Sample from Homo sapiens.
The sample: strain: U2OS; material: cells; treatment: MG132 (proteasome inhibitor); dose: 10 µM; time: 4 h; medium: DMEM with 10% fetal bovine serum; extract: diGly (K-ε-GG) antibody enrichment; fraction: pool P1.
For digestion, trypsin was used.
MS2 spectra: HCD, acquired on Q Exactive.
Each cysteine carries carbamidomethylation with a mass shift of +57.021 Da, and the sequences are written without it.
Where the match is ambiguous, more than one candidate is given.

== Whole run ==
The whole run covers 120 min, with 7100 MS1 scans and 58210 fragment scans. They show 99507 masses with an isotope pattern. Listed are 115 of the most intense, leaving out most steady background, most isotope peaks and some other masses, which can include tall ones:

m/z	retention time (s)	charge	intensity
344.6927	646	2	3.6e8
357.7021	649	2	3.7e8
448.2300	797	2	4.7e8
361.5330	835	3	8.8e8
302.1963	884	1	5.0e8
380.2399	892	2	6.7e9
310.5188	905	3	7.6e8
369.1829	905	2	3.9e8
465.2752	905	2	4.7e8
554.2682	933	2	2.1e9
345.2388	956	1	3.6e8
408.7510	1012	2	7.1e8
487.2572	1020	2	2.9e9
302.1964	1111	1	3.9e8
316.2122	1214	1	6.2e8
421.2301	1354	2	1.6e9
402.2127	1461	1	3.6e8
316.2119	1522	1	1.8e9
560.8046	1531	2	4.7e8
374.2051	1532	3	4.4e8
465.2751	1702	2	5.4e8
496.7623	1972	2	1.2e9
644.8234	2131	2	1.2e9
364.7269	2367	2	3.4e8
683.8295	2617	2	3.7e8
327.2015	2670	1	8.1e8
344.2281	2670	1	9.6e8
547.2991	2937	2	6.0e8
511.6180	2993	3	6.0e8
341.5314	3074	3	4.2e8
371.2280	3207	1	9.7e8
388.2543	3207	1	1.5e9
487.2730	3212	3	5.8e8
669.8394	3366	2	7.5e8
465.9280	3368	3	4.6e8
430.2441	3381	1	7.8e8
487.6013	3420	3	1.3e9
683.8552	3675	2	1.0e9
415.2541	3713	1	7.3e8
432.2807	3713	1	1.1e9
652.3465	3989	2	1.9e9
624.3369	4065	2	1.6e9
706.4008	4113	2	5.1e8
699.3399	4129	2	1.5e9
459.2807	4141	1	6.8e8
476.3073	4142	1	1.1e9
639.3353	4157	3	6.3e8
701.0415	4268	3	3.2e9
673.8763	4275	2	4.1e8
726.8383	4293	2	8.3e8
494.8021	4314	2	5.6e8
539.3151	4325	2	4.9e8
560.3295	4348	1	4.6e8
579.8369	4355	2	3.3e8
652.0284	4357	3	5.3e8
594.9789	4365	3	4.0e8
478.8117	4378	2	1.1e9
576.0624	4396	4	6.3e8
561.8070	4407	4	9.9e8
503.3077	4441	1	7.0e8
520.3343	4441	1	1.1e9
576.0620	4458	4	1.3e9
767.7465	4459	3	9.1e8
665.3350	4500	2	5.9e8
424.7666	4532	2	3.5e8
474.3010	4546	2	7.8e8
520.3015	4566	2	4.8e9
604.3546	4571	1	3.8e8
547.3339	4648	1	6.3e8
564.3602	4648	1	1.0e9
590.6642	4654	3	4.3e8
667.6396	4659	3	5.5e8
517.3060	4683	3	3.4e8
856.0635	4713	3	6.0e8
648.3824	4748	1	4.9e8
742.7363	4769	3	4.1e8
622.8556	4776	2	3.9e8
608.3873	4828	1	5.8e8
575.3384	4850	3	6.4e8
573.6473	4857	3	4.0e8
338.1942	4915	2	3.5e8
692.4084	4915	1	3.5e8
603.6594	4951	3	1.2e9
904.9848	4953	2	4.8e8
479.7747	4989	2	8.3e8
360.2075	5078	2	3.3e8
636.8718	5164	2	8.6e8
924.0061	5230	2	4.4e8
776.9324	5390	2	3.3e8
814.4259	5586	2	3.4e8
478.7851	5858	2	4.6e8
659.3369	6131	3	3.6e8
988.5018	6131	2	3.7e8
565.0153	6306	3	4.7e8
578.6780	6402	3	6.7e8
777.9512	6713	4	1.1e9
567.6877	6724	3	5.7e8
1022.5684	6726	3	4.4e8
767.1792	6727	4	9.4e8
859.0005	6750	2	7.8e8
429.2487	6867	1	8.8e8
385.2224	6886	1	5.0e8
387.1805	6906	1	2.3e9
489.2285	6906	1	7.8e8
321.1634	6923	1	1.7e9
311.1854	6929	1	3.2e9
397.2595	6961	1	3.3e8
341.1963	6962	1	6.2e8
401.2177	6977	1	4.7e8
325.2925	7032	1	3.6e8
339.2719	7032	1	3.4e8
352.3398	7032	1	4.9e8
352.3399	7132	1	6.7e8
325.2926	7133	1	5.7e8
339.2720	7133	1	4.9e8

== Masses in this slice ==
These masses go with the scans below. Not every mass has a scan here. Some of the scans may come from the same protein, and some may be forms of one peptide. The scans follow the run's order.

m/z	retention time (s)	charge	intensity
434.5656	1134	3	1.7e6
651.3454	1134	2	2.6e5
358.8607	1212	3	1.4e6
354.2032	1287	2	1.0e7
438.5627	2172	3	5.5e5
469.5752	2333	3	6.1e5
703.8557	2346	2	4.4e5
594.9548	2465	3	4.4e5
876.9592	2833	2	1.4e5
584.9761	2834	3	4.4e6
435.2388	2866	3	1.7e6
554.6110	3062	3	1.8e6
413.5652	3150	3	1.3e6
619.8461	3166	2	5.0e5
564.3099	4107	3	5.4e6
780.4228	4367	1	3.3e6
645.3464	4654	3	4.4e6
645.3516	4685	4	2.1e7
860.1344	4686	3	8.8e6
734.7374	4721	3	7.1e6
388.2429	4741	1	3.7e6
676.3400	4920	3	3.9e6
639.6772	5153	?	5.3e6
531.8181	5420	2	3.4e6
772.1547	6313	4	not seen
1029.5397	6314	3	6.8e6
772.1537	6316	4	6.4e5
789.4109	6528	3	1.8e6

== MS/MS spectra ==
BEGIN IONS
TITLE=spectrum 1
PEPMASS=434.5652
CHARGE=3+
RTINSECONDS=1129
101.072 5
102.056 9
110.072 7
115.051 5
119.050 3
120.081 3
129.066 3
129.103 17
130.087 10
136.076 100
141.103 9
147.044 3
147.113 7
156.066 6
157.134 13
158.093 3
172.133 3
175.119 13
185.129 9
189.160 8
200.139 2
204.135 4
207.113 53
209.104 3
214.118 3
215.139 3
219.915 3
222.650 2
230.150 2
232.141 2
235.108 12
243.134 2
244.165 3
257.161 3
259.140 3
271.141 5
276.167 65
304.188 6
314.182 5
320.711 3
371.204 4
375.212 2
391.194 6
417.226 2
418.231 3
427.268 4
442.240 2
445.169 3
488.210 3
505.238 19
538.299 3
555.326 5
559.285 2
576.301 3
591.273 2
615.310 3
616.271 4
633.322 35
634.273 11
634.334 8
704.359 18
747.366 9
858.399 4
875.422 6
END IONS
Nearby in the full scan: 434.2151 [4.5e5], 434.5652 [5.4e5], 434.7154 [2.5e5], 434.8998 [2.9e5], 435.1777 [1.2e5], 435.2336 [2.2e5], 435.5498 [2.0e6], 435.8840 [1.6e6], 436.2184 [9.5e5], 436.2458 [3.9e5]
Match: IAK[+114.0429]QLENDTR
Probability correct: 99%
Protein: Retinoblastoma-associated protein (RB1, P06400)
Fragment matches:
  175.119 y1 +R
  276.167 y2 +T
  391.194 y3 +D
  505.238 y4 +N
  747.366 y6 +LE
  875.422 y7 +Q
  559.285 y8++ +K[+114.0429]
  185.129 b2 +IA
  427.268 b3 +K[+114.0429]
  555.326 b4 +Q
  158.093 y1-NH3
  259.140 y2-NH3
  488.210 y4-NH3
  616.271 y5-H2O
  858.399 y7-NH3
  538.299 b4-NH3
  157.134 a2
  442.240 int(AK[+114.0429]Q)
  101.072 imm. Q
  102.056 imm. E

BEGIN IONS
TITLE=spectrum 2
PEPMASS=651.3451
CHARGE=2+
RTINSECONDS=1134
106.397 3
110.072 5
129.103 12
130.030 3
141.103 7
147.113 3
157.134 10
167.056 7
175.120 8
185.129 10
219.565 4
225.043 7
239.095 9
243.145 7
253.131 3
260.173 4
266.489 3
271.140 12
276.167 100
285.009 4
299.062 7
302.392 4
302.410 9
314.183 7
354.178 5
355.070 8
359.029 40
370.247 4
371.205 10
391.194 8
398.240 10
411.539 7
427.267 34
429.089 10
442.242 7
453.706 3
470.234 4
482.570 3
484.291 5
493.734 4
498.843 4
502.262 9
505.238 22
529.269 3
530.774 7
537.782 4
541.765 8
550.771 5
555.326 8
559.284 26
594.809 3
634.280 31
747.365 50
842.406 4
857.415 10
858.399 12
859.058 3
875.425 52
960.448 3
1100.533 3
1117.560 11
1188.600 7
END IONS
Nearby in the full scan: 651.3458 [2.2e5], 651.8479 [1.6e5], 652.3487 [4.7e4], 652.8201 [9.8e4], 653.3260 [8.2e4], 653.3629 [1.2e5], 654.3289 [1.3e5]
Same neutral mass as scan 1, at another charge and at about the same time. Shared peaks include that scan's b4, y1, y2, y3, y4, y6, y7 and y8++.
Match: IAK[+114.0429]QLENDTR
Probability correct: 99%
Protein: Retinoblastoma-associated protein (RB1, P06400)
Fragment matches:
  175.120 y1 +R
  276.167 y2 +T
  391.194 y3 +D
  505.238 y4 +N
  634.280 y5 +E
  747.365 y6 +L
  875.425 y7 +Q
  1117.560 y8 +K[+114.0429]
  559.284 y8++
  1188.600 y9 +A
  594.809 y9++
  185.129 b2 +IA
  427.267 b3 +K[+114.0429]
  555.326 b4 +Q
  857.415 y7-H2O
  858.399 y7-NH3
  1100.533 y8-NH3
  550.771 y8-NH3++
  157.134 a2
  314.183 int(AK[+114.0429])
  371.205 int(K[+114.0429]Q)
  442.242 int(AK[+114.0429]Q)
  484.291 int(K[+114.0429]QL)

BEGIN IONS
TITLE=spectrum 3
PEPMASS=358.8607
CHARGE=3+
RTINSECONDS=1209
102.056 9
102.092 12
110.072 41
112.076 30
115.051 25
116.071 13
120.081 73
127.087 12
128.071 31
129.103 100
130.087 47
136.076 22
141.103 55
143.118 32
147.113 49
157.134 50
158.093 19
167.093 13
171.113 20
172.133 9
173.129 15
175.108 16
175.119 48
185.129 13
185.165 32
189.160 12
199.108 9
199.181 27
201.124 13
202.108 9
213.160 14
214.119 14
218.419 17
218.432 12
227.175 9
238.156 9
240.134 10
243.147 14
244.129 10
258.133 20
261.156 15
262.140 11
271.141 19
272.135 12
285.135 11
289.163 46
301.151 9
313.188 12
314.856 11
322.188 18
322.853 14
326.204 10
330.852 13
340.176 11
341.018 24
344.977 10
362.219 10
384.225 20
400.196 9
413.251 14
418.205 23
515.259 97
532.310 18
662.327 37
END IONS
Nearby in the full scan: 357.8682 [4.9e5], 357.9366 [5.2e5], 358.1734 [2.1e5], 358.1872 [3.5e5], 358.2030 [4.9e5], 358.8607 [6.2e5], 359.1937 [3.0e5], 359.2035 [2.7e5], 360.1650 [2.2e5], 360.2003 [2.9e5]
Match: VAK[+114.0429]FPENR
Probability correct: 99%
Protein: Tyrosine-protein phosphatase non-receptor type 2 (PTPN2, P17706)
Fragment matches:
  175.119 y1 +R
  289.163 y2 +N
  418.205 y3 +E
  515.259 y4 +P
  258.133 y4++
  662.327 y5 +F
  171.113 b2 +VA
  413.251 b3 +K[+114.0429]
  158.093 y1-NH3
  272.135 y2-NH3
  400.196 y3-H2O
  143.118 a2
  102.056 imm. E
  120.081 imm. F

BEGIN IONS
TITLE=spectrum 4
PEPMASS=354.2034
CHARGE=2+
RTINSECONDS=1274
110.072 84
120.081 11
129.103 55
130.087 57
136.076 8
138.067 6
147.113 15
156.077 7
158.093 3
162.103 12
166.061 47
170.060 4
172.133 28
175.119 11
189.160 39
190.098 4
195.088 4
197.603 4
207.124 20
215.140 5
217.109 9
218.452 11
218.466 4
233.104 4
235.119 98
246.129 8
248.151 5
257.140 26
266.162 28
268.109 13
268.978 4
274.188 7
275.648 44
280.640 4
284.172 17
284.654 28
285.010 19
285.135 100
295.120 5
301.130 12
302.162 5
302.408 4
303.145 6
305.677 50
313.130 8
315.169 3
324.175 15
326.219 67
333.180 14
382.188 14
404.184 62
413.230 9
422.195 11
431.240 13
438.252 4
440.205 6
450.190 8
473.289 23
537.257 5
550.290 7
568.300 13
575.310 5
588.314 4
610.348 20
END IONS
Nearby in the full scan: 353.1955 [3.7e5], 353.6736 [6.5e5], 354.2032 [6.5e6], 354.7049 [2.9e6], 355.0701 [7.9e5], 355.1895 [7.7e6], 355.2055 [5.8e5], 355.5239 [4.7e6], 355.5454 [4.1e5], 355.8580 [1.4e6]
Match: no reliable match

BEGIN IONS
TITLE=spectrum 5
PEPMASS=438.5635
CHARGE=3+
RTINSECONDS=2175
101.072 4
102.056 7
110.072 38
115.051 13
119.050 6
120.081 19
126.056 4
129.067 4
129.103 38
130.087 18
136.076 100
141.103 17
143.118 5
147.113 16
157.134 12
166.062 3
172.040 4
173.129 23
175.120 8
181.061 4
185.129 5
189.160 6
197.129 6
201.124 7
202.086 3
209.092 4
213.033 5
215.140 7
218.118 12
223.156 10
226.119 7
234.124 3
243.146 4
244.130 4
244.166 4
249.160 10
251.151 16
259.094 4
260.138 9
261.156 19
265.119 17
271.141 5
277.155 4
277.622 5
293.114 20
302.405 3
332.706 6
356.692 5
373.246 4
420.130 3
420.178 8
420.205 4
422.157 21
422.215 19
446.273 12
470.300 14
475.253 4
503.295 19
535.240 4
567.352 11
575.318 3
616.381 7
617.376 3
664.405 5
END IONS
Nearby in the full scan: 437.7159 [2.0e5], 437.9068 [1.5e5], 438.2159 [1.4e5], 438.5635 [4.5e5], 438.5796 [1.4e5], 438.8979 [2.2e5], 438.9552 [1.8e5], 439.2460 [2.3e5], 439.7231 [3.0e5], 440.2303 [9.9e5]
Match: YEEIYLK[+114.0429]NK
Probability correct: 99%
Protein: Retinoblastoma-associated protein (RB1, P06400)
Fragment matches:
  147.113 y1 +K
  261.156 y2 +N
  503.295 y3 +K[+114.0429]
  616.381 y4 +L
  293.114 b2 +YE
  422.157 b3 +E
  535.240 b4 +I
  129.103 y1-H2O
  130.087 y1-NH3
  243.146 y2-H2O
  244.130 y2-NH3
  265.119 a2
  102.056 imm. E
  136.076 imm. Y

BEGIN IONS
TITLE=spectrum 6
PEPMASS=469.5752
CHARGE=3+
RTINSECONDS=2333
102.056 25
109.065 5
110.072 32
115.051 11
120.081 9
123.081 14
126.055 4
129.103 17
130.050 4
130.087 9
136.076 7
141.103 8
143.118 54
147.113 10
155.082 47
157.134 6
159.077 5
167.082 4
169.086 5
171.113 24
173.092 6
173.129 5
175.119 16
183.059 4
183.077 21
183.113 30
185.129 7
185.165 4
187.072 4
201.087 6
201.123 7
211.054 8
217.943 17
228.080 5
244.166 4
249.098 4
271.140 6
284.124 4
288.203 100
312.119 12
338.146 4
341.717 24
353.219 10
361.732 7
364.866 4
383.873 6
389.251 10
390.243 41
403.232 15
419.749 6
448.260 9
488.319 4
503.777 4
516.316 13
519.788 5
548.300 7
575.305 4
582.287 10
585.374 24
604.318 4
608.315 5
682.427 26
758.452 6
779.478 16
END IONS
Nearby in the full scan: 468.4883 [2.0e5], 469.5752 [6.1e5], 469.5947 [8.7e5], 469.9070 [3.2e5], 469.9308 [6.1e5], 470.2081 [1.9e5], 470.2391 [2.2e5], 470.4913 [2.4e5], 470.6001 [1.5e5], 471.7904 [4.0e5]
Match: [-17.0265]-QAEAEHK[+114.0429]IDLR
Probability correct: 99%
Protein: Catechol O-methyltransferase domain-containing protein 1 (COMTD1, Q86VU5)
Fragment matches:
  175.119 y1 +R
  288.203 y2 +L
  403.232 y3 +D
  516.316 y4 +I
  758.452 y5 +K[+114.0429]
  448.260 y6++ +H
  548.300 y8++ +AE
  183.077 b2 +[-17.0265]-QA
  312.119 b3 +E
  503.777 y7-H2O++
  155.082 a2
  284.124 a3
  338.146 int(AEH)
  608.315 int(HK[+114.0429]ID)
  102.056 imm. E
  110.072 imm. H

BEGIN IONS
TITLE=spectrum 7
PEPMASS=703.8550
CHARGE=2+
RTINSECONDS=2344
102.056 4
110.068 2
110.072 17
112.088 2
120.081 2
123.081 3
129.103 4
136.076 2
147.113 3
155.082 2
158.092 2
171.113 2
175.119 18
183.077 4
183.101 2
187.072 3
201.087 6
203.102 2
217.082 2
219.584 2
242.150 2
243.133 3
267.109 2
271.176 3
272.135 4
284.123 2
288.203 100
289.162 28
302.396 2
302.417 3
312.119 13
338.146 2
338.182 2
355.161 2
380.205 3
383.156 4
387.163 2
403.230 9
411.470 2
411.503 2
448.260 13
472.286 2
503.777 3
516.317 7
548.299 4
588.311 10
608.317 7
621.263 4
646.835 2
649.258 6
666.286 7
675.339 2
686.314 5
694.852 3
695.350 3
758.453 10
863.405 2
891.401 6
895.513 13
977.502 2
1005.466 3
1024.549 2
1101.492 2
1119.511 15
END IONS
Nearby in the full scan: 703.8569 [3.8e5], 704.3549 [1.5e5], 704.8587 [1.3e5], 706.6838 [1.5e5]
The same neutral mass as scan 6, in a different charge state and at about the same time. Recurring here: scan 6's b3, y1, y2, y3, y4, y5, y6++ and y8++.
Match: [-17.0265]-QAEAEHK[+114.0429]IDLR
Probability correct: 99%
Protein: Catechol O-methyltransferase domain-containing protein 1 (COMTD1, Q86VU5)
Fragment matches:
  175.119 y1 +R
  288.203 y2 +L
  403.230 y3 +D
  516.317 y4 +I
  758.453 y5 +K[+114.0429]
  895.513 y6 +H
  448.260 y6++
  1024.549 y7 +E
  548.299 y8++ +A
  183.077 b2 +[-17.0265]-QA
  312.119 b3 +E
  383.156 b4 +A
  649.258 b6 +EH
  891.401 b7 +K[+114.0429]
  1119.511 b9 +ID
  158.092 y1-NH3
  271.176 y2-NH3
  503.777 y7-H2O++
  1101.492 b9-H2O
  155.082 a2
  284.123 a3
  355.161 a4
  621.263 a6
  863.405 a7
  694.852 precursor-H2O++
  201.087 int(AE)
  267.109 int(EH)
  338.146 int(AEH)
  380.205 int(HK[+114.0429])
  608.317 int(HK[+114.0429]ID)
  102.056 imm. E
  110.072 imm. H
  112.088 imm. R-NH3
  695.350 precursor-H2O++ iso1

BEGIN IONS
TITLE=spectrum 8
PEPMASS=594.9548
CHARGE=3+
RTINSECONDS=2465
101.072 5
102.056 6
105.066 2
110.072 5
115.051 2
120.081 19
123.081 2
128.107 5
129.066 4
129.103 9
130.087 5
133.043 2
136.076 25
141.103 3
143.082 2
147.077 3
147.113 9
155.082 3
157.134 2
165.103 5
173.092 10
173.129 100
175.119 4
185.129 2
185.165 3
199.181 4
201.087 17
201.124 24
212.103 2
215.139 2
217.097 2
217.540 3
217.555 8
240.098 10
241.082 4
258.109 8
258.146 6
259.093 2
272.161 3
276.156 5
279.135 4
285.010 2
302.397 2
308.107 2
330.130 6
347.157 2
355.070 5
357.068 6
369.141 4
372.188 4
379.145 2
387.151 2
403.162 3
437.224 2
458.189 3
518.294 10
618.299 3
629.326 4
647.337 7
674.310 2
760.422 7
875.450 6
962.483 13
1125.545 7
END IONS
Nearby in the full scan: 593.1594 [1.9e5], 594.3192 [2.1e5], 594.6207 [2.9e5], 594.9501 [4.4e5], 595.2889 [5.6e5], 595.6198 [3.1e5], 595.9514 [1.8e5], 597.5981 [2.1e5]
Match: SIAEEQYSDLEK[+114.0429]EK
Probability correct: 99%
Protein: Rho-associated protein kinase 2 (ROCK2, O75116)
Fragment matches:
  147.113 y1 +K
  276.156 y2 +E
  518.294 y3 +K[+114.0429]
  647.337 y4 +E
  760.422 y5 +L
  875.450 y6 +D
  962.483 y7 +S
  1125.545 y8 +Y
  201.124 b2 +SI
  272.161 b3 +A
  129.103 y1-H2O
  130.087 y1-NH3
  258.146 y2-H2O
  629.326 y4-H2O
  618.299 y9-H2O++
  173.129 a2
  157.134 int(IA-CO)
  173.092 int(AE-CO)
  185.129 int(IA)
  201.087 int(AE)
  240.098 int(EQ-H2O)
  241.082 int(EE-H2O)
  258.109 int(EQ)
  259.093 int(EE)
  330.130 int(AEE)
  369.141 int(EEQ-H2O)
  372.188 int(EK[+114.0429])
  387.151 int(EEQ)
  458.189 int(AEEQ)
  101.072 imm. Q
  102.056 imm. E
  136.076 imm. Y

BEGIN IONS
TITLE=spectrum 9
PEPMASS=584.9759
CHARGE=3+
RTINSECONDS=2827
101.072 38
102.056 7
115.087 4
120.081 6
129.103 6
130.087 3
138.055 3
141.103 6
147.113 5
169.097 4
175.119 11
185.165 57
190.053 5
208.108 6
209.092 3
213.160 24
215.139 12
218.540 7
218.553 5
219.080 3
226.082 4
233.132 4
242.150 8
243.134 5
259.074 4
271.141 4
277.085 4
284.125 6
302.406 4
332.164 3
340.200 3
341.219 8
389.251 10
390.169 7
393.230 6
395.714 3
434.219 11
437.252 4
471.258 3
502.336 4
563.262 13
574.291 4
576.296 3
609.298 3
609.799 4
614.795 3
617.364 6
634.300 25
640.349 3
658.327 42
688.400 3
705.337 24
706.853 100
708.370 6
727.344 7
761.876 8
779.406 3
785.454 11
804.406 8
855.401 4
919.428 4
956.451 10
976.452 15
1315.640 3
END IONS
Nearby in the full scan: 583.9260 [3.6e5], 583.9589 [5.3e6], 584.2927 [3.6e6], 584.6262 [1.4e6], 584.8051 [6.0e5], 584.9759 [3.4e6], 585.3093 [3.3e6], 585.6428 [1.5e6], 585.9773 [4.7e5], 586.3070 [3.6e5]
Match: VLQPPK[+114.0429]GDVAAECVR
Probability correct: 99%
Protein: Catechol O-methyltransferase domain-containing protein 1 (COMTD1, Q86VU5)
Fragment matches:
  175.119 y1 +R
  434.219 y3 +CV
  563.262 y4 +E
  634.300 y5 +A
  705.337 y6 +A
  804.406 y7 +V
  919.428 y8 +D
  976.452 y9 +G
  609.799 y10++ +K[+114.0429]
  1315.640 y11 +P
  658.327 y11++
  706.853 y12++ +P
  213.160 b2 +VL
  341.219 b3 +Q
  761.876 y13-H2O++
  185.165 a2
  242.150 int(LQ)
  340.200 int(PK[+114.0429])
  437.252 int(PPK[+114.0429])
  609.298 int(PPK[+114.0429]GD)
  708.370 int(PPK[+114.0429]GDV)
  101.072 imm. Q
  102.056 imm. E

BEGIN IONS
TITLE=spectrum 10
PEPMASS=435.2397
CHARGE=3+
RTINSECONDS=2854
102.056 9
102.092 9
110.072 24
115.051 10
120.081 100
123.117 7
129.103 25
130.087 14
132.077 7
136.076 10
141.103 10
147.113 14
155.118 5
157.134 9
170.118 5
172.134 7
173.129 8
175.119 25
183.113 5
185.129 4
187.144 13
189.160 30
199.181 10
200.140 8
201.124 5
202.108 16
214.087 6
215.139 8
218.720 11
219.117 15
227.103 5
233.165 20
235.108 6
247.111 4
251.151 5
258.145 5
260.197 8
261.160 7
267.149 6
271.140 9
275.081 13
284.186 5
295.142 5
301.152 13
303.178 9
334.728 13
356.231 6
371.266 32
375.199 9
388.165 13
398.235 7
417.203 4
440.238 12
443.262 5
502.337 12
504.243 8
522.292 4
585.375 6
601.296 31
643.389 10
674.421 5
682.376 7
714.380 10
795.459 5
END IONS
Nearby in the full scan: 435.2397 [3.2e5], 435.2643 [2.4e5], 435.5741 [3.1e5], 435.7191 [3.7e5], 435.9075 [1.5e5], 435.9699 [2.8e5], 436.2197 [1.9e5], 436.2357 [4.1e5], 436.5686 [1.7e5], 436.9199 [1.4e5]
Match: NCLLETAK[+114.0429]LK
Probability correct: 90%
Protein: Rho-associated protein kinase 2 (ROCK2, O75116)
Fragment matches:
  147.113 y1 +K
  260.197 y2 +L
  502.337 y3 +K[+114.0429]
  674.421 y5 +TA
  275.081 b2 +NC
  388.165 b3 +L
  129.103 y1-H2O
  130.087 y1-NH3
  102.056 imm. E

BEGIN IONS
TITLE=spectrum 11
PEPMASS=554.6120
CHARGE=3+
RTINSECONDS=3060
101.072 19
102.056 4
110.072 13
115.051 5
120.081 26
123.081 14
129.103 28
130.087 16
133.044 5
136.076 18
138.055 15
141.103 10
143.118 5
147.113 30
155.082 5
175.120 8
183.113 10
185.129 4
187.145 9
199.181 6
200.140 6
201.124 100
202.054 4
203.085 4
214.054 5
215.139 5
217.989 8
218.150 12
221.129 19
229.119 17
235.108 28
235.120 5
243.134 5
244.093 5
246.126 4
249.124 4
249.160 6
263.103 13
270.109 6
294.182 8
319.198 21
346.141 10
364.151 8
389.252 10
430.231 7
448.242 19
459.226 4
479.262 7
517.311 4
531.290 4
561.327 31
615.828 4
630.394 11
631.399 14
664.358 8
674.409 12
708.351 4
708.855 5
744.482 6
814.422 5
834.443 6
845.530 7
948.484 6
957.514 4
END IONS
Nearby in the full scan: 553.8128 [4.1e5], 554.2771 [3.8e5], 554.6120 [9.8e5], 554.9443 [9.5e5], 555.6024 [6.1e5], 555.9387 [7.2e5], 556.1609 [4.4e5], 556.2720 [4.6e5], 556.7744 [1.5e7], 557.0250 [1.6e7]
Match: DLQDK[+114.0429]NCLLETAK
Probability correct: 99%
Protein: Rho-associated protein kinase 2 (ROCK2, O75116)
Fragment matches:
  147.113 y1 +K
  218.150 y2 +A
  319.198 y3 +T
  448.242 y4 +E
  561.327 y5 +L
  674.409 y6 +L
  834.443 y7 +C
  948.484 y8 +N
  229.119 b2 +DL
  129.103 y1-H2O
  130.087 y1-NH3
  200.140 y2-H2O
  430.231 y4-H2O
  708.351 y11-H2O++
  201.124 a2
  101.072 imm. Q
  102.056 imm. E
  133.044 imm. C(cam)
  708.855 y11-H2O++ iso1

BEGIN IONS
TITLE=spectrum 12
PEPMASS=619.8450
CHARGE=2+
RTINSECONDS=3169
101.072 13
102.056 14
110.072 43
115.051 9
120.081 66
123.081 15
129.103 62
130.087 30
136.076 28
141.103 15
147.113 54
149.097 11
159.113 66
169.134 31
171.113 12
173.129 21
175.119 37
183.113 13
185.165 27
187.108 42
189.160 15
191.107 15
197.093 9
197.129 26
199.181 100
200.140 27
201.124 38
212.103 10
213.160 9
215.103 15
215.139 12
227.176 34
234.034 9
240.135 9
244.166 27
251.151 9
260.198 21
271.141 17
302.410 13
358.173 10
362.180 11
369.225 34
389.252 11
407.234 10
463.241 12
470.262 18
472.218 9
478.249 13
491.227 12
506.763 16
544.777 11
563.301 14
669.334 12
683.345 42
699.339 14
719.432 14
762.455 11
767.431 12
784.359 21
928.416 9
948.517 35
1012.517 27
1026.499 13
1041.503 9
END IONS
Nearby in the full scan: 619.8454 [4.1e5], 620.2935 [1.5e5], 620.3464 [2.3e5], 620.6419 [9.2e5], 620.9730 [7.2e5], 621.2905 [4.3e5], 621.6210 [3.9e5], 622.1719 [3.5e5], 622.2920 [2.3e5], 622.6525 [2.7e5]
Match: LLSK[+114.0429]FEM[+15.9949]IK
Probability correct: 99%
Protein: Rho-associated protein kinase 2 (ROCK2, O75116) (or a close relative)
Fragment matches:
  147.113 y1 +K
  260.198 y2 +I
  407.234 y3 +M[+15.9949]
  683.345 y5 +FE
  463.241 y6++ +K[+114.0429]
  1012.517 y7 +S
  506.763 y7++
  563.301 y8++ +L
  227.176 b2 +LL
  129.103 y1-H2O
  130.087 y1-NH3
  948.517 y7-CH4SO
  199.181 a2
  102.056 imm. E
  120.081 imm. F

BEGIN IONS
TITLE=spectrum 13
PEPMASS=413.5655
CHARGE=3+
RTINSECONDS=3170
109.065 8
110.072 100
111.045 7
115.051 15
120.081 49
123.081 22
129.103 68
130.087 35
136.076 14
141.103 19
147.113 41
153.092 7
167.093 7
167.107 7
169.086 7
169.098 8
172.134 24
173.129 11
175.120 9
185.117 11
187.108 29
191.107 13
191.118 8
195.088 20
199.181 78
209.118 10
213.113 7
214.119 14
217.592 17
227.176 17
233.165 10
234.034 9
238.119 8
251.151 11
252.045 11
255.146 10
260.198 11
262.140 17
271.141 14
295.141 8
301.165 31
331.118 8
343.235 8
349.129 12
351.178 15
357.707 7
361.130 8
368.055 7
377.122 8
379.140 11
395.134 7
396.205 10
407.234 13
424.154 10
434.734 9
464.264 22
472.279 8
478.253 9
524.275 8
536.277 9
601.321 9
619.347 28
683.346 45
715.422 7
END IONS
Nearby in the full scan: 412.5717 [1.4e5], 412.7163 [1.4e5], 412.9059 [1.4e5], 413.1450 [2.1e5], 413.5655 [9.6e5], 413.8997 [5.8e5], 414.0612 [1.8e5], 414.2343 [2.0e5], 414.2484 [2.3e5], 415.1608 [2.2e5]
Same neutral mass as scan 12, at another charge and at about the same time. The peaks in common include that scan's b2, y1, y2, y3 and y5.
Match: LLSK[+114.0429]FEM[+15.9949]IK
Probability correct: 99%
Protein: Rho-associated protein kinase 2 (ROCK2, O75116) (or a close relative)
Fragment matches:
  147.113 y1 +K
  260.198 y2 +I
  407.234 y3 +M[+15.9949]
  536.277 y4 +E
  683.346 y5 +F
  227.176 b2 +LL
  129.103 y1-H2O
  130.087 y1-NH3
  343.235 y3-CH4SO
  472.279 y4-CH4SO
  619.347 y5-CH4SO
  199.181 a2
  424.154 int(FEM[+15.9949])
  120.081 imm. F

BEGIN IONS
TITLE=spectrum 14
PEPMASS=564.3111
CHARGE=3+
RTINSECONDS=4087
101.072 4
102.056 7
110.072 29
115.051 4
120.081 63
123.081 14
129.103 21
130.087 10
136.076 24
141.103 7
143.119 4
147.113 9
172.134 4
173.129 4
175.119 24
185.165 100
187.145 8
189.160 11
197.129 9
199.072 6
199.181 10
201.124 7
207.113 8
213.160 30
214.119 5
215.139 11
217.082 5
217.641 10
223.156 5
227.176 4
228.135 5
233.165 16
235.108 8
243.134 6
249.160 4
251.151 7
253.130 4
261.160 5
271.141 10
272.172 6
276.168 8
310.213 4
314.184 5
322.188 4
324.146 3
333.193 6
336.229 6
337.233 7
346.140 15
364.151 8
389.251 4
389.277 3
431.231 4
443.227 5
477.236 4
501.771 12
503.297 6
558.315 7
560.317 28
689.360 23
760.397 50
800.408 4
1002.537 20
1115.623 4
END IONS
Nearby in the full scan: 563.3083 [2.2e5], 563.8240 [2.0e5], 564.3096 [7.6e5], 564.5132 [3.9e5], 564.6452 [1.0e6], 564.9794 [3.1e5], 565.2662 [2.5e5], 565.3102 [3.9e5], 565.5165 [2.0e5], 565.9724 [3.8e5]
Match: VIESFIK[+114.0429]AEGNLTR
Probability correct: 99%
Protein: Retinoblastoma-associated protein (RB1, P06400)
Fragment matches:
  175.119 y1 +R
  276.168 y2 +T
  389.251 y3 +L
  503.297 y4 +N
  560.317 y5 +G
  689.360 y6 +E
  760.397 y7 +A
  1002.537 y8 +K[+114.0429]
  501.771 y8++
  1115.623 y9 +I
  558.315 y9++
  213.160 b2 +VI
  185.165 a2
  187.145 int(LT-CO)
  197.129 int(LT-H2O)
  199.072 int(ES-H2O)
  207.113 int(SF-CO)
  215.139 int(LT)
  217.082 int(ES)
  228.135 int(NL)
  233.165 int(FI-CO)
  235.108 int(SF)
  243.134 int(IE)
  261.160 int(FI)
  314.184 int(K[+114.0429]A)
  346.140 int(ESF-H2O)
  364.151 int(ESF)
  443.227 int(K[+114.0429]AE)
  477.236 int(IESF)
  102.056 imm. E
  120.081 imm. F

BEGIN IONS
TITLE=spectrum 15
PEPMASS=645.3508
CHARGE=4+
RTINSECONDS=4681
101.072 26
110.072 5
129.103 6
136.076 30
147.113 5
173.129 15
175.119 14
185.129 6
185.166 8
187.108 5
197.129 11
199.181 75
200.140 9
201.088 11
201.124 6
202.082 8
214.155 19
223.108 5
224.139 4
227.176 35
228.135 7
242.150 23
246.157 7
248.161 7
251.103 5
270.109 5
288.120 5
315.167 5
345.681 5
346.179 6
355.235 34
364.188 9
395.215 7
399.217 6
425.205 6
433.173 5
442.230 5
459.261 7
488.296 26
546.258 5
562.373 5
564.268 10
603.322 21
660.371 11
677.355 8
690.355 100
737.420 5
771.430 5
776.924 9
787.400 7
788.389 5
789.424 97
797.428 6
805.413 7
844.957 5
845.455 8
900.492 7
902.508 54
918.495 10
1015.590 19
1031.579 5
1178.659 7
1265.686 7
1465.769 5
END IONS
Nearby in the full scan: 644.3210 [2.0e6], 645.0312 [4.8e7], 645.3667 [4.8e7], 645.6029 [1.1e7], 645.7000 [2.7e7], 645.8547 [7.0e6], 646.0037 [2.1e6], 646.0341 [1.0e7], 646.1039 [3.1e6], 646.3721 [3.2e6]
Match: ISNLENLK[+114.0429]SLDVLDLHGNQITK
Probability correct: 90%
Protein: Leucine-rich repeat-containing protein 49 (LRRC49, Q8IUZ0)
Fragment matches:
  147.113 y1 +K
  248.161 y2 +T
  660.371 y6
  797.428 y7 +H
  399.217 y7++
  776.924 y14++
  201.124 b2 +IS
  315.167 b3 +N
  129.103 y1-H2O
  173.129 a2
  101.072 imm. Q
  110.072 imm. H

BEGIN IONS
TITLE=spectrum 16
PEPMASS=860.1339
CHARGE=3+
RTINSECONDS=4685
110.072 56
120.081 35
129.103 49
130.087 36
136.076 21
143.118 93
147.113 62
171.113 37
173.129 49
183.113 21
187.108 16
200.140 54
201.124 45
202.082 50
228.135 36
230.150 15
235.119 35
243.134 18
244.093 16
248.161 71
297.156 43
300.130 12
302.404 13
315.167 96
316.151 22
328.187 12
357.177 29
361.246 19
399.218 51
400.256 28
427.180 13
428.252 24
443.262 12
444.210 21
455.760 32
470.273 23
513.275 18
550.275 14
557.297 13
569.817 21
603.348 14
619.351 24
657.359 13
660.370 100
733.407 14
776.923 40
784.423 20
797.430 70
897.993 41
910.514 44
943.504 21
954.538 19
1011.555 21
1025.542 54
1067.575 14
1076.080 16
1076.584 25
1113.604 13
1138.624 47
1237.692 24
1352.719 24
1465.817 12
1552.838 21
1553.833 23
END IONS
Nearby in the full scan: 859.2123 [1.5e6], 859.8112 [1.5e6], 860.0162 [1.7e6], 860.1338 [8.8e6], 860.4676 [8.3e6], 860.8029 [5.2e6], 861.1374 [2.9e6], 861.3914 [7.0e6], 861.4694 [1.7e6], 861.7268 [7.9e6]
Same neutral mass as scan 15, in a different charge state and at about the same time. The peaks in common include scan 15's b2, b3, y1, y2, y6, y7, y7++ and y14++.
Match: ISNLENLK[+114.0429]SLDVLDLHGNQITK
Probability correct: 99%
Protein: Leucine-rich repeat-containing protein 49 (LRRC49, Q8IUZ0)
Fragment matches:
  147.113 y1 +K
  248.161 y2 +T
  361.246 y3 +I
  603.348 y5 +NQ
  660.370 y6 +G
  797.430 y7 +H
  399.218 y7++
  910.514 y8 +L
  455.760 y8++
  1025.542 y9 +D
  513.275 y9++
  1138.624 y10 +L
  569.817 y10++
  1237.692 y11 +V
  619.351 y11++
  1352.719 y12 +D
  1465.817 y13 +L
  733.407 y13++
  1552.838 y14 +S
  776.923 y14++
  897.993 y15++ +K[+114.0429]
  954.538 y16++ +L
  1011.555 y17++ +N
  1076.080 y18++ +E
  201.124 b2 +IS
  315.167 b3 +N
  428.252 b4 +L
  557.297 b5 +E
  784.423 b7 +NL
  1113.604 b9 +K[+114.0429]S
  129.103 y1-H2O
  130.087 y1-NH3
  230.150 y2-H2O
  183.113 b2-H2O
  297.156 b3-H2O
  173.129 a2
  400.256 a4
  200.140 int(NL-CO)
  202.082 int(SN)
  228.135 int(NL)
  243.134 int(LE)
  244.093 int(EN)
  300.130 int(GNQ)
  316.151 int(SLD)
  328.187 int(LDV)
  357.177 int(NLE)
  443.262 int(LK[+114.0429]S)
  444.210 int(SNLE)
  470.273 int(NLK[+114.0429])
  110.072 imm. H
  1076.584 y18++ iso1
  1553.833 y14 iso1

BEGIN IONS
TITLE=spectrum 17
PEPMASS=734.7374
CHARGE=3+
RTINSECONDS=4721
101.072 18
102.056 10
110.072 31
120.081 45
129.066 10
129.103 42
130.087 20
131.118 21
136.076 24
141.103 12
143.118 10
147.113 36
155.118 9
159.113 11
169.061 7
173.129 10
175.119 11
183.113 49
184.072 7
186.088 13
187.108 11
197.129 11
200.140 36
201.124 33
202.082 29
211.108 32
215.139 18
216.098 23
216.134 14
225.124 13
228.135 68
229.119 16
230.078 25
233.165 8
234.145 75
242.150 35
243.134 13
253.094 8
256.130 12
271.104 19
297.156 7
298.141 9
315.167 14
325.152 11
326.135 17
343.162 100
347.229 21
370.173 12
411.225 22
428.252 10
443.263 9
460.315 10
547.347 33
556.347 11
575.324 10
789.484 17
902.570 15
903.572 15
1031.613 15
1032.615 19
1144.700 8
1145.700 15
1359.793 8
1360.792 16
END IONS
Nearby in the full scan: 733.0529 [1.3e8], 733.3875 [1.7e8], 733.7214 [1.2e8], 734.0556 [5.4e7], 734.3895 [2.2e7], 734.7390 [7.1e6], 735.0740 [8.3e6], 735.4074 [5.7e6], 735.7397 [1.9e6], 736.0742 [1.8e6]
Match: LNDLNSSVSQLELK[+114.0429]SLISK
Probability correct: 99%
Protein: Mitogen-activated protein kinase 6 (MAPK6, Q16659)
Fragment matches:
  147.113 y1 +K
  234.145 y2 +S
  347.229 y3 +I
  460.315 y4 +L
  547.347 y5 +S
  789.484 y6 +K[+114.0429]
  902.570 y7 +L
  1031.613 y8 +E
  1144.700 y9 +L
  1359.793 y11 +SQ
  228.135 b2 +LN
  343.162 b3 +D
  129.103 y1-H2O
  130.087 y1-NH3
  216.134 y2-H2O
  211.108 b2-NH3
  325.152 b3-H2O
  326.135 b3-NH3
  200.140 a2
  315.167 a3
  159.113 int(SV-CO)
  173.129 int(SL-CO)
  183.113 int(SL-H2O)
  184.072 int(NS-H2O)
  187.108 int(SV)
  201.124 int(SL)
  202.082 int(NS)
  215.139 int(LE-CO)
  216.098 int(SQ)
  225.124 int(LE-H2O)
  229.119 int(DL)
  230.078 int(ND)
  242.150 int(QL)
  243.134 int(LE)
  428.252 int(VSQL)
  443.263 int(LK[+114.0429]S)
  556.347 int(LK[+114.0429]SL)
  101.072 imm. Q
  102.056 imm. E
  903.572 y7 iso1
  1032.615 y8 iso1

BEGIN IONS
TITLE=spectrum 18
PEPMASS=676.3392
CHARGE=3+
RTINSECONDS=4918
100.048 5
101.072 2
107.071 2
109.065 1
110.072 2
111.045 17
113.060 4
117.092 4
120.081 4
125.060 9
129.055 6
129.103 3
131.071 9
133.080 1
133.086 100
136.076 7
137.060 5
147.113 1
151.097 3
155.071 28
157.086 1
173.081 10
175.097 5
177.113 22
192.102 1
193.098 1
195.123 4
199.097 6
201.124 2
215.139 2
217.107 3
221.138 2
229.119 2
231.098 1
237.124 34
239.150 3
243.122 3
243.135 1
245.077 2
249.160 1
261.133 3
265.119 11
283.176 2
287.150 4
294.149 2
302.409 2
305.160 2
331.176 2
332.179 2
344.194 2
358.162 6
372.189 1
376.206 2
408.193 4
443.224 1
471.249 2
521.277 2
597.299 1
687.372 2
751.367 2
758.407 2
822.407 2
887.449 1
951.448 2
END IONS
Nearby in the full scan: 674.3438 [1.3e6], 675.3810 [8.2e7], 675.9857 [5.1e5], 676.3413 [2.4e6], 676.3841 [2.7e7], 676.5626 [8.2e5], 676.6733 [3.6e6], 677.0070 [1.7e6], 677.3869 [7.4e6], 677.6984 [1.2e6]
Match: TYIEDLVK[+114.0429]EATEINM[+15.9949]K
Probability correct: 99%
Protein: Leucine-rich repeat-containing protein 49 (LRRC49, Q8IUZ0)
Fragment matches:
  147.113 y1 +K
  294.149 y2 +M[+15.9949]
  408.193 y3 +N
  521.277 y4 +I
  751.367 y6 +TE
  822.407 y7 +A
  951.448 y8 +E
  597.299 y9++ +K[+114.0429]
  265.119 b2 +TY
  129.103 y1-H2O
  344.194 y3-CH4SO
  687.372 y6-CH4SO
  758.407 y7-CH4SO
  887.449 y8-CH4SO
  237.124 a2
  136.076 imm. Y

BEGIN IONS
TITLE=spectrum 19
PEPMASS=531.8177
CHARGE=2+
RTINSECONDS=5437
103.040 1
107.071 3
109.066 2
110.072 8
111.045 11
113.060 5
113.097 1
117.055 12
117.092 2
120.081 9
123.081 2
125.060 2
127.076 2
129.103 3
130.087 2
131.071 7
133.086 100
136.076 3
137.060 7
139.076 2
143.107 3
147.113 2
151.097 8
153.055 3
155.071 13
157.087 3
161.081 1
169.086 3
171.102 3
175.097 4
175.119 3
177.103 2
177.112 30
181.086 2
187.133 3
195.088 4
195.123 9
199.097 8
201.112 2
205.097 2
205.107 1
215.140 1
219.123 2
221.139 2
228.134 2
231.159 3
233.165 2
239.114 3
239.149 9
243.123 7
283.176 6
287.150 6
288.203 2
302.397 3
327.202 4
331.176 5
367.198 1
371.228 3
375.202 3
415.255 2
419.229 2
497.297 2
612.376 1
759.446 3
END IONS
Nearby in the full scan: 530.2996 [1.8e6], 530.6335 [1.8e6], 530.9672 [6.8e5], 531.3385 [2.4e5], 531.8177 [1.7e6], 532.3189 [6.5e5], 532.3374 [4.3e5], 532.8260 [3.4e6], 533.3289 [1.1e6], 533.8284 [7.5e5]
Match: no confident match

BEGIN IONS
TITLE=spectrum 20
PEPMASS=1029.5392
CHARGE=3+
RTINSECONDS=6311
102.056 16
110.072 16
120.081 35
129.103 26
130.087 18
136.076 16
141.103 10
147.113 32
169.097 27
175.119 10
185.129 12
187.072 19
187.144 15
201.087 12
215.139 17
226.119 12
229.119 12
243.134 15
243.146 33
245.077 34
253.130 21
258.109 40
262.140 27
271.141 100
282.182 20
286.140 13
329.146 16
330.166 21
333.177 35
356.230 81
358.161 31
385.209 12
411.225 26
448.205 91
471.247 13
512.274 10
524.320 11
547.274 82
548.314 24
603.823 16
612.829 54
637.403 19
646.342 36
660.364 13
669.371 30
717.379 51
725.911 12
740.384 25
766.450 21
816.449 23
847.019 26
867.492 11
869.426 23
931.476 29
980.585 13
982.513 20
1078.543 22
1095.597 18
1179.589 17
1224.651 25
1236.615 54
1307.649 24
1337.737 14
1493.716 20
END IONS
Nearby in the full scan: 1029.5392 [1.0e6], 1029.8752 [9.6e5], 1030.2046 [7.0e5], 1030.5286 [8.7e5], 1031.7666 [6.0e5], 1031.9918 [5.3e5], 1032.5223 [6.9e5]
Match: LK[+114.0429]PALETLDELLAAGEAGTFDVAVVDADK via the M+1 peak
Probability correct: 99%
Protein: Catechol O-methyltransferase domain-containing protein 1 (COMTD1, Q86VU5)
Fragment matches:
  147.113 y1 +K
  262.140 y2 +D
  333.177 y3 +A
  448.205 y4 +D
  547.274 y5 +V
  646.342 y6 +V
  717.379 y7 +A
  816.449 y8 +V
  931.476 y9 +D
  1078.543 y10 +F
  1179.589 y11 +T
  1236.615 y12 +G
  1307.649 y13 +A
  1493.716 y15 +GE
  356.230 b2 +LK[+114.0429]
  524.320 b4 +PA
  637.403 b5 +L
  766.450 b6 +E
  867.492 b7 +T
  980.585 b8 +L
  1095.597 b9 +D
  1224.651 b10 +E
  612.829 b10++
  1337.737 b11 +L
  669.371 b11++
  725.911 b12++ +L
  129.103 y1-H2O
  130.087 y1-NH3
  603.823 b10-H2O++
  660.364 b11-H2O++
  141.103 int(PA-CO)
  169.097 int(PA)
  185.129 int(AL)
  187.072 int(GE)
  187.144 int(TL-CO)
  201.087 int(EA)
  215.139 int(TL)
  229.119 int(LD)
  243.134 int(LE)
  245.077 int(DE)
  258.109 int(AGE)
  282.182 int(PAL)
  286.140 int(DVA)
  329.146 int(AAGE)
  330.166 int(TLD)
  358.161 int(LDE)
  385.209 int(DVAV)
  411.225 int(PALE)
  471.247 int(LDEL)
  512.274 int(PALET)
  102.056 imm. E
  120.081 imm. F

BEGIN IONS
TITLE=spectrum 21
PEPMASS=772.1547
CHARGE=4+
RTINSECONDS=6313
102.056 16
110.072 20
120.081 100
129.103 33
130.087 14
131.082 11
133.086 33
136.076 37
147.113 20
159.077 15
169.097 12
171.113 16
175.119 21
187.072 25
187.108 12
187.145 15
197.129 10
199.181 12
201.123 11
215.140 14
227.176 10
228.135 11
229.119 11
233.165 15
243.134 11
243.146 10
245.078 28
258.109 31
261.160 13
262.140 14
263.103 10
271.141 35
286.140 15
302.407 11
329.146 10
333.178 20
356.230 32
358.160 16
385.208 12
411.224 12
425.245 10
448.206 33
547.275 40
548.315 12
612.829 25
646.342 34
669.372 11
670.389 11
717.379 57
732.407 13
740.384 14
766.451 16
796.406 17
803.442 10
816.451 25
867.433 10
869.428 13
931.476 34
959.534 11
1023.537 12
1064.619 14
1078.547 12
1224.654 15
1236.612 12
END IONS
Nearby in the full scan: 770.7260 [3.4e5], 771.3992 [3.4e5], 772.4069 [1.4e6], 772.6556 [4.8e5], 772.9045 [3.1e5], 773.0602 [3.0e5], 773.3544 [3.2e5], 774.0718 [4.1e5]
Match: LK[+114.0429]PALETLDELLAAGEAGTFDVAVVDADK
Probability correct: 99%
Protein: Catechol O-methyltransferase domain-containing protein 1 (COMTD1, Q86VU5)
Fragment matches:
  147.113 y1 +K
  262.140 y2 +D
  333.178 y3 +A
  448.206 y4 +D
  547.275 y5 +V
  646.342 y6 +V
  717.379 y7 +A
  816.451 y8 +V
  931.476 y9 +D
  1078.547 y10 +F
  1236.612 y12 +GT
  356.230 b2 +LK[+114.0429]
  766.451 b6
  1224.654 b10
  612.829 b10++
  669.372 b11++ +L
  129.103 y1-H2O
  130.087 y1-NH3
  425.245 b7-H2O++
  131.082 int(GT-CO)
  159.077 int(GT)
  169.097 int(PA)
  171.113 int(VA)
  187.072 int(GE)
  187.145 int(TL-CO)
  197.129 int(TL-H2O)
  199.181 int(LL-CO)
  201.123 int(LD-CO)
  215.140 int(TL)
  227.176 int(LL)
  229.119 int(LD)
  243.134 int(LE)
  245.078 int(DE)
  258.109 int(AGE)
  263.103 int(FD)
  286.140 int(DVA)
  329.146 int(AAGE)
  358.160 int(LDE)
  385.208 int(DVAV)
  411.224 int(PALE)
  102.056 imm. E
  120.081 imm. F

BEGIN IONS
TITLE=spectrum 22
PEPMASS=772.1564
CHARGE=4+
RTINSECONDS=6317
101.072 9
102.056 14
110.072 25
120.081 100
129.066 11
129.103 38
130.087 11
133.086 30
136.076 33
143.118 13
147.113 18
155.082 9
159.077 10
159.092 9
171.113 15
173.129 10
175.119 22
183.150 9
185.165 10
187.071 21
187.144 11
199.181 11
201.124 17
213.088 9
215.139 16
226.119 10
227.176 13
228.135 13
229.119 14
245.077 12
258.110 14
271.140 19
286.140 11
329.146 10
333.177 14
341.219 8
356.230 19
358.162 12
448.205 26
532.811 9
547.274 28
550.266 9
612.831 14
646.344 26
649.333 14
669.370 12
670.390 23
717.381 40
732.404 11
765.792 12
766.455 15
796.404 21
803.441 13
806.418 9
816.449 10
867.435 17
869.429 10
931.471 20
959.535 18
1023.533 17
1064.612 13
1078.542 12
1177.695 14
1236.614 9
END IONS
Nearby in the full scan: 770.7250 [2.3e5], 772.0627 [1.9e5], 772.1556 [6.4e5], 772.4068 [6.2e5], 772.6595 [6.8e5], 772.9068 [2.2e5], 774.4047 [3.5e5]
The same precursor as scan 21 and at about the same time. Recurring here: that scan's y4, y5, y6, y7, y8, y9, y10 and y12.
Match: LK[+114.0429]PALETLDELLAAGEAGTFDVAVVDADK
Probability correct: 99%
Protein: Catechol O-methyltransferase domain-containing protein 1 (COMTD1, Q86VU5)
Fragment matches:
  147.113 y1 +K
  333.177 y3 +AD
  448.205 y4 +D
  547.274 y5 +V
  646.344 y6 +V
  717.381 y7 +A
  816.449 y8 +V
  931.471 y9 +D
  1078.542 y10 +F
  1236.614 y12 +GT
  356.230 b2 +LK[+114.0429]
  766.455 b6
  612.831 b10++
  669.370 b11++ +L
  129.103 y1-H2O
  130.087 y1-NH3
  258.110 int(AGE)
  286.140 int(DVA)
  329.146 int(AAGE)
  358.162 int(LDE)
  102.056 imm. E
  120.081 imm. F

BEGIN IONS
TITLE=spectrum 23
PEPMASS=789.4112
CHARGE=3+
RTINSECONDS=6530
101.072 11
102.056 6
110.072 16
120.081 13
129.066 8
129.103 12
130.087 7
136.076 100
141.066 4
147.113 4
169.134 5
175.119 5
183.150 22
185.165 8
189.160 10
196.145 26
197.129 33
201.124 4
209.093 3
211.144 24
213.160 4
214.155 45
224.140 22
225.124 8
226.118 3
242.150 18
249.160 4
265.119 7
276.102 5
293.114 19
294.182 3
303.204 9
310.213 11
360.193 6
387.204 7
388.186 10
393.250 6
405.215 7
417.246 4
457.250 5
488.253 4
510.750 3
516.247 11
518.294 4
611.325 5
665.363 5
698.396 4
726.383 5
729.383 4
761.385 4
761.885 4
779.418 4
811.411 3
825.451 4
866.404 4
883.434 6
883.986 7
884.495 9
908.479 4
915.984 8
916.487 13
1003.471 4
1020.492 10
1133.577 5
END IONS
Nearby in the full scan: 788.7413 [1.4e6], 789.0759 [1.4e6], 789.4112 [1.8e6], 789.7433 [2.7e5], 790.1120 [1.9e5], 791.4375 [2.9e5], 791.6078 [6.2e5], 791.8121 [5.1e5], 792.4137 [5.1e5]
Match: not identified

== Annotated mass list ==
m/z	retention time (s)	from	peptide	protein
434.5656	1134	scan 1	IAK[+114.0429]QLENDTR	RB1
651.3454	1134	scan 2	IAK[+114.0429]QLENDTR	RB1
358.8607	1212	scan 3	VAK[+114.0429]FPENR	PTPN2
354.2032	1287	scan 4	unlabelled	-
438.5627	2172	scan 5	YEEIYLK[+114.0429]NK	RB1
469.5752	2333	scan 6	[-17.0265]-QAEAEHK[+114.0429]IDLR	COMTD1
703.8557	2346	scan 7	[-17.0265]-QAEAEHK[+114.0429]IDLR	COMTD1
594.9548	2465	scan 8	SIAEEQYSDLEK[+114.0429]EK	ROCK2
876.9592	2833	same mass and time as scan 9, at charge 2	VLQPPK[+114.0429]GDVAAECVR	COMTD1
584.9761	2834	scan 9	VLQPPK[+114.0429]GDVAAECVR	COMTD1
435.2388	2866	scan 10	NCLLETAK[+114.0429]LK	ROCK2
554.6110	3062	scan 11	DLQDK[+114.0429]NCLLETAK	ROCK2
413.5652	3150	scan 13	LLSK[+114.0429]FEM[+15.9949]IK	ROCK2 (or a close relative)
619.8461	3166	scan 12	LLSK[+114.0429]FEM[+15.9949]IK	ROCK2 (or a close relative)
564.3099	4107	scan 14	VIESFIK[+114.0429]AEGNLTR	RB1
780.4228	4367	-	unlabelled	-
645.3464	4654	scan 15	ISNLENLK[+114.0429]SLDVLDLHGNQITK	LRRC49
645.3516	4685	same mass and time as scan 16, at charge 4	ISNLENLK[+114.0429]SLDVLDLHGNQITK	LRRC49
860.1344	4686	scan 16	ISNLENLK[+114.0429]SLDVLDLHGNQITK	LRRC49
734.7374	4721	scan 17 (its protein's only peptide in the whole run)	LNDLNSSVSQLELK[+114.0429]SLISK	MAPK6 (rests on one peptide)
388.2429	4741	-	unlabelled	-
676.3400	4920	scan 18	TYIEDLVK[+114.0429]EATEINM[+15.9949]K	LRRC49
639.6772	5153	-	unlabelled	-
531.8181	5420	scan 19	unlabelled	-
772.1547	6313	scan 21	LK[+114.0429]PALETLDELLAAGEAGTFDVAVVDADK	COMTD1
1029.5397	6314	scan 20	LK[+114.0429]PALETLDELLAAGEAGTFDVAVVDADK via the M+1 peak	COMTD1
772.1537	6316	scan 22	LK[+114.0429]PALETLDELLAAGEAGTFDVAVVDADK	COMTD1
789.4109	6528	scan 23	unlabelled	-

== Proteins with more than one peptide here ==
- Scans 1, 2, 5 and 14: 3 peptides of Retinoblastoma-associated protein (RB1, P06400). These scans cover residues 263-272, 321-329 and 531-544 of its 928 residues.
- Scans 6, 7, 9, 20, 21 and 22: 3 peptides of Catechol O-methyltransferase domain-containing protein 1 (COMTD1, Q86VU5). These scans cover residues 149-188 and 219-233 of its 262 residues.
- Scans 8, 10, 11, 12 and 13: 4 peptides of Rho-associated protein kinase 2 (ROCK2, O75116). These scans cover residues 122-130, 601-615 and 930-943 of its 1388 residues. 1 of the peptides could also come from a close relative.
- Scans 15, 16 and 18: 2 peptides of Leucine-rich repeat-containing protein 49 (LRRC49, Q8IUZ0). These scans cover residues 171-192 and 630-645 of its 686 residues.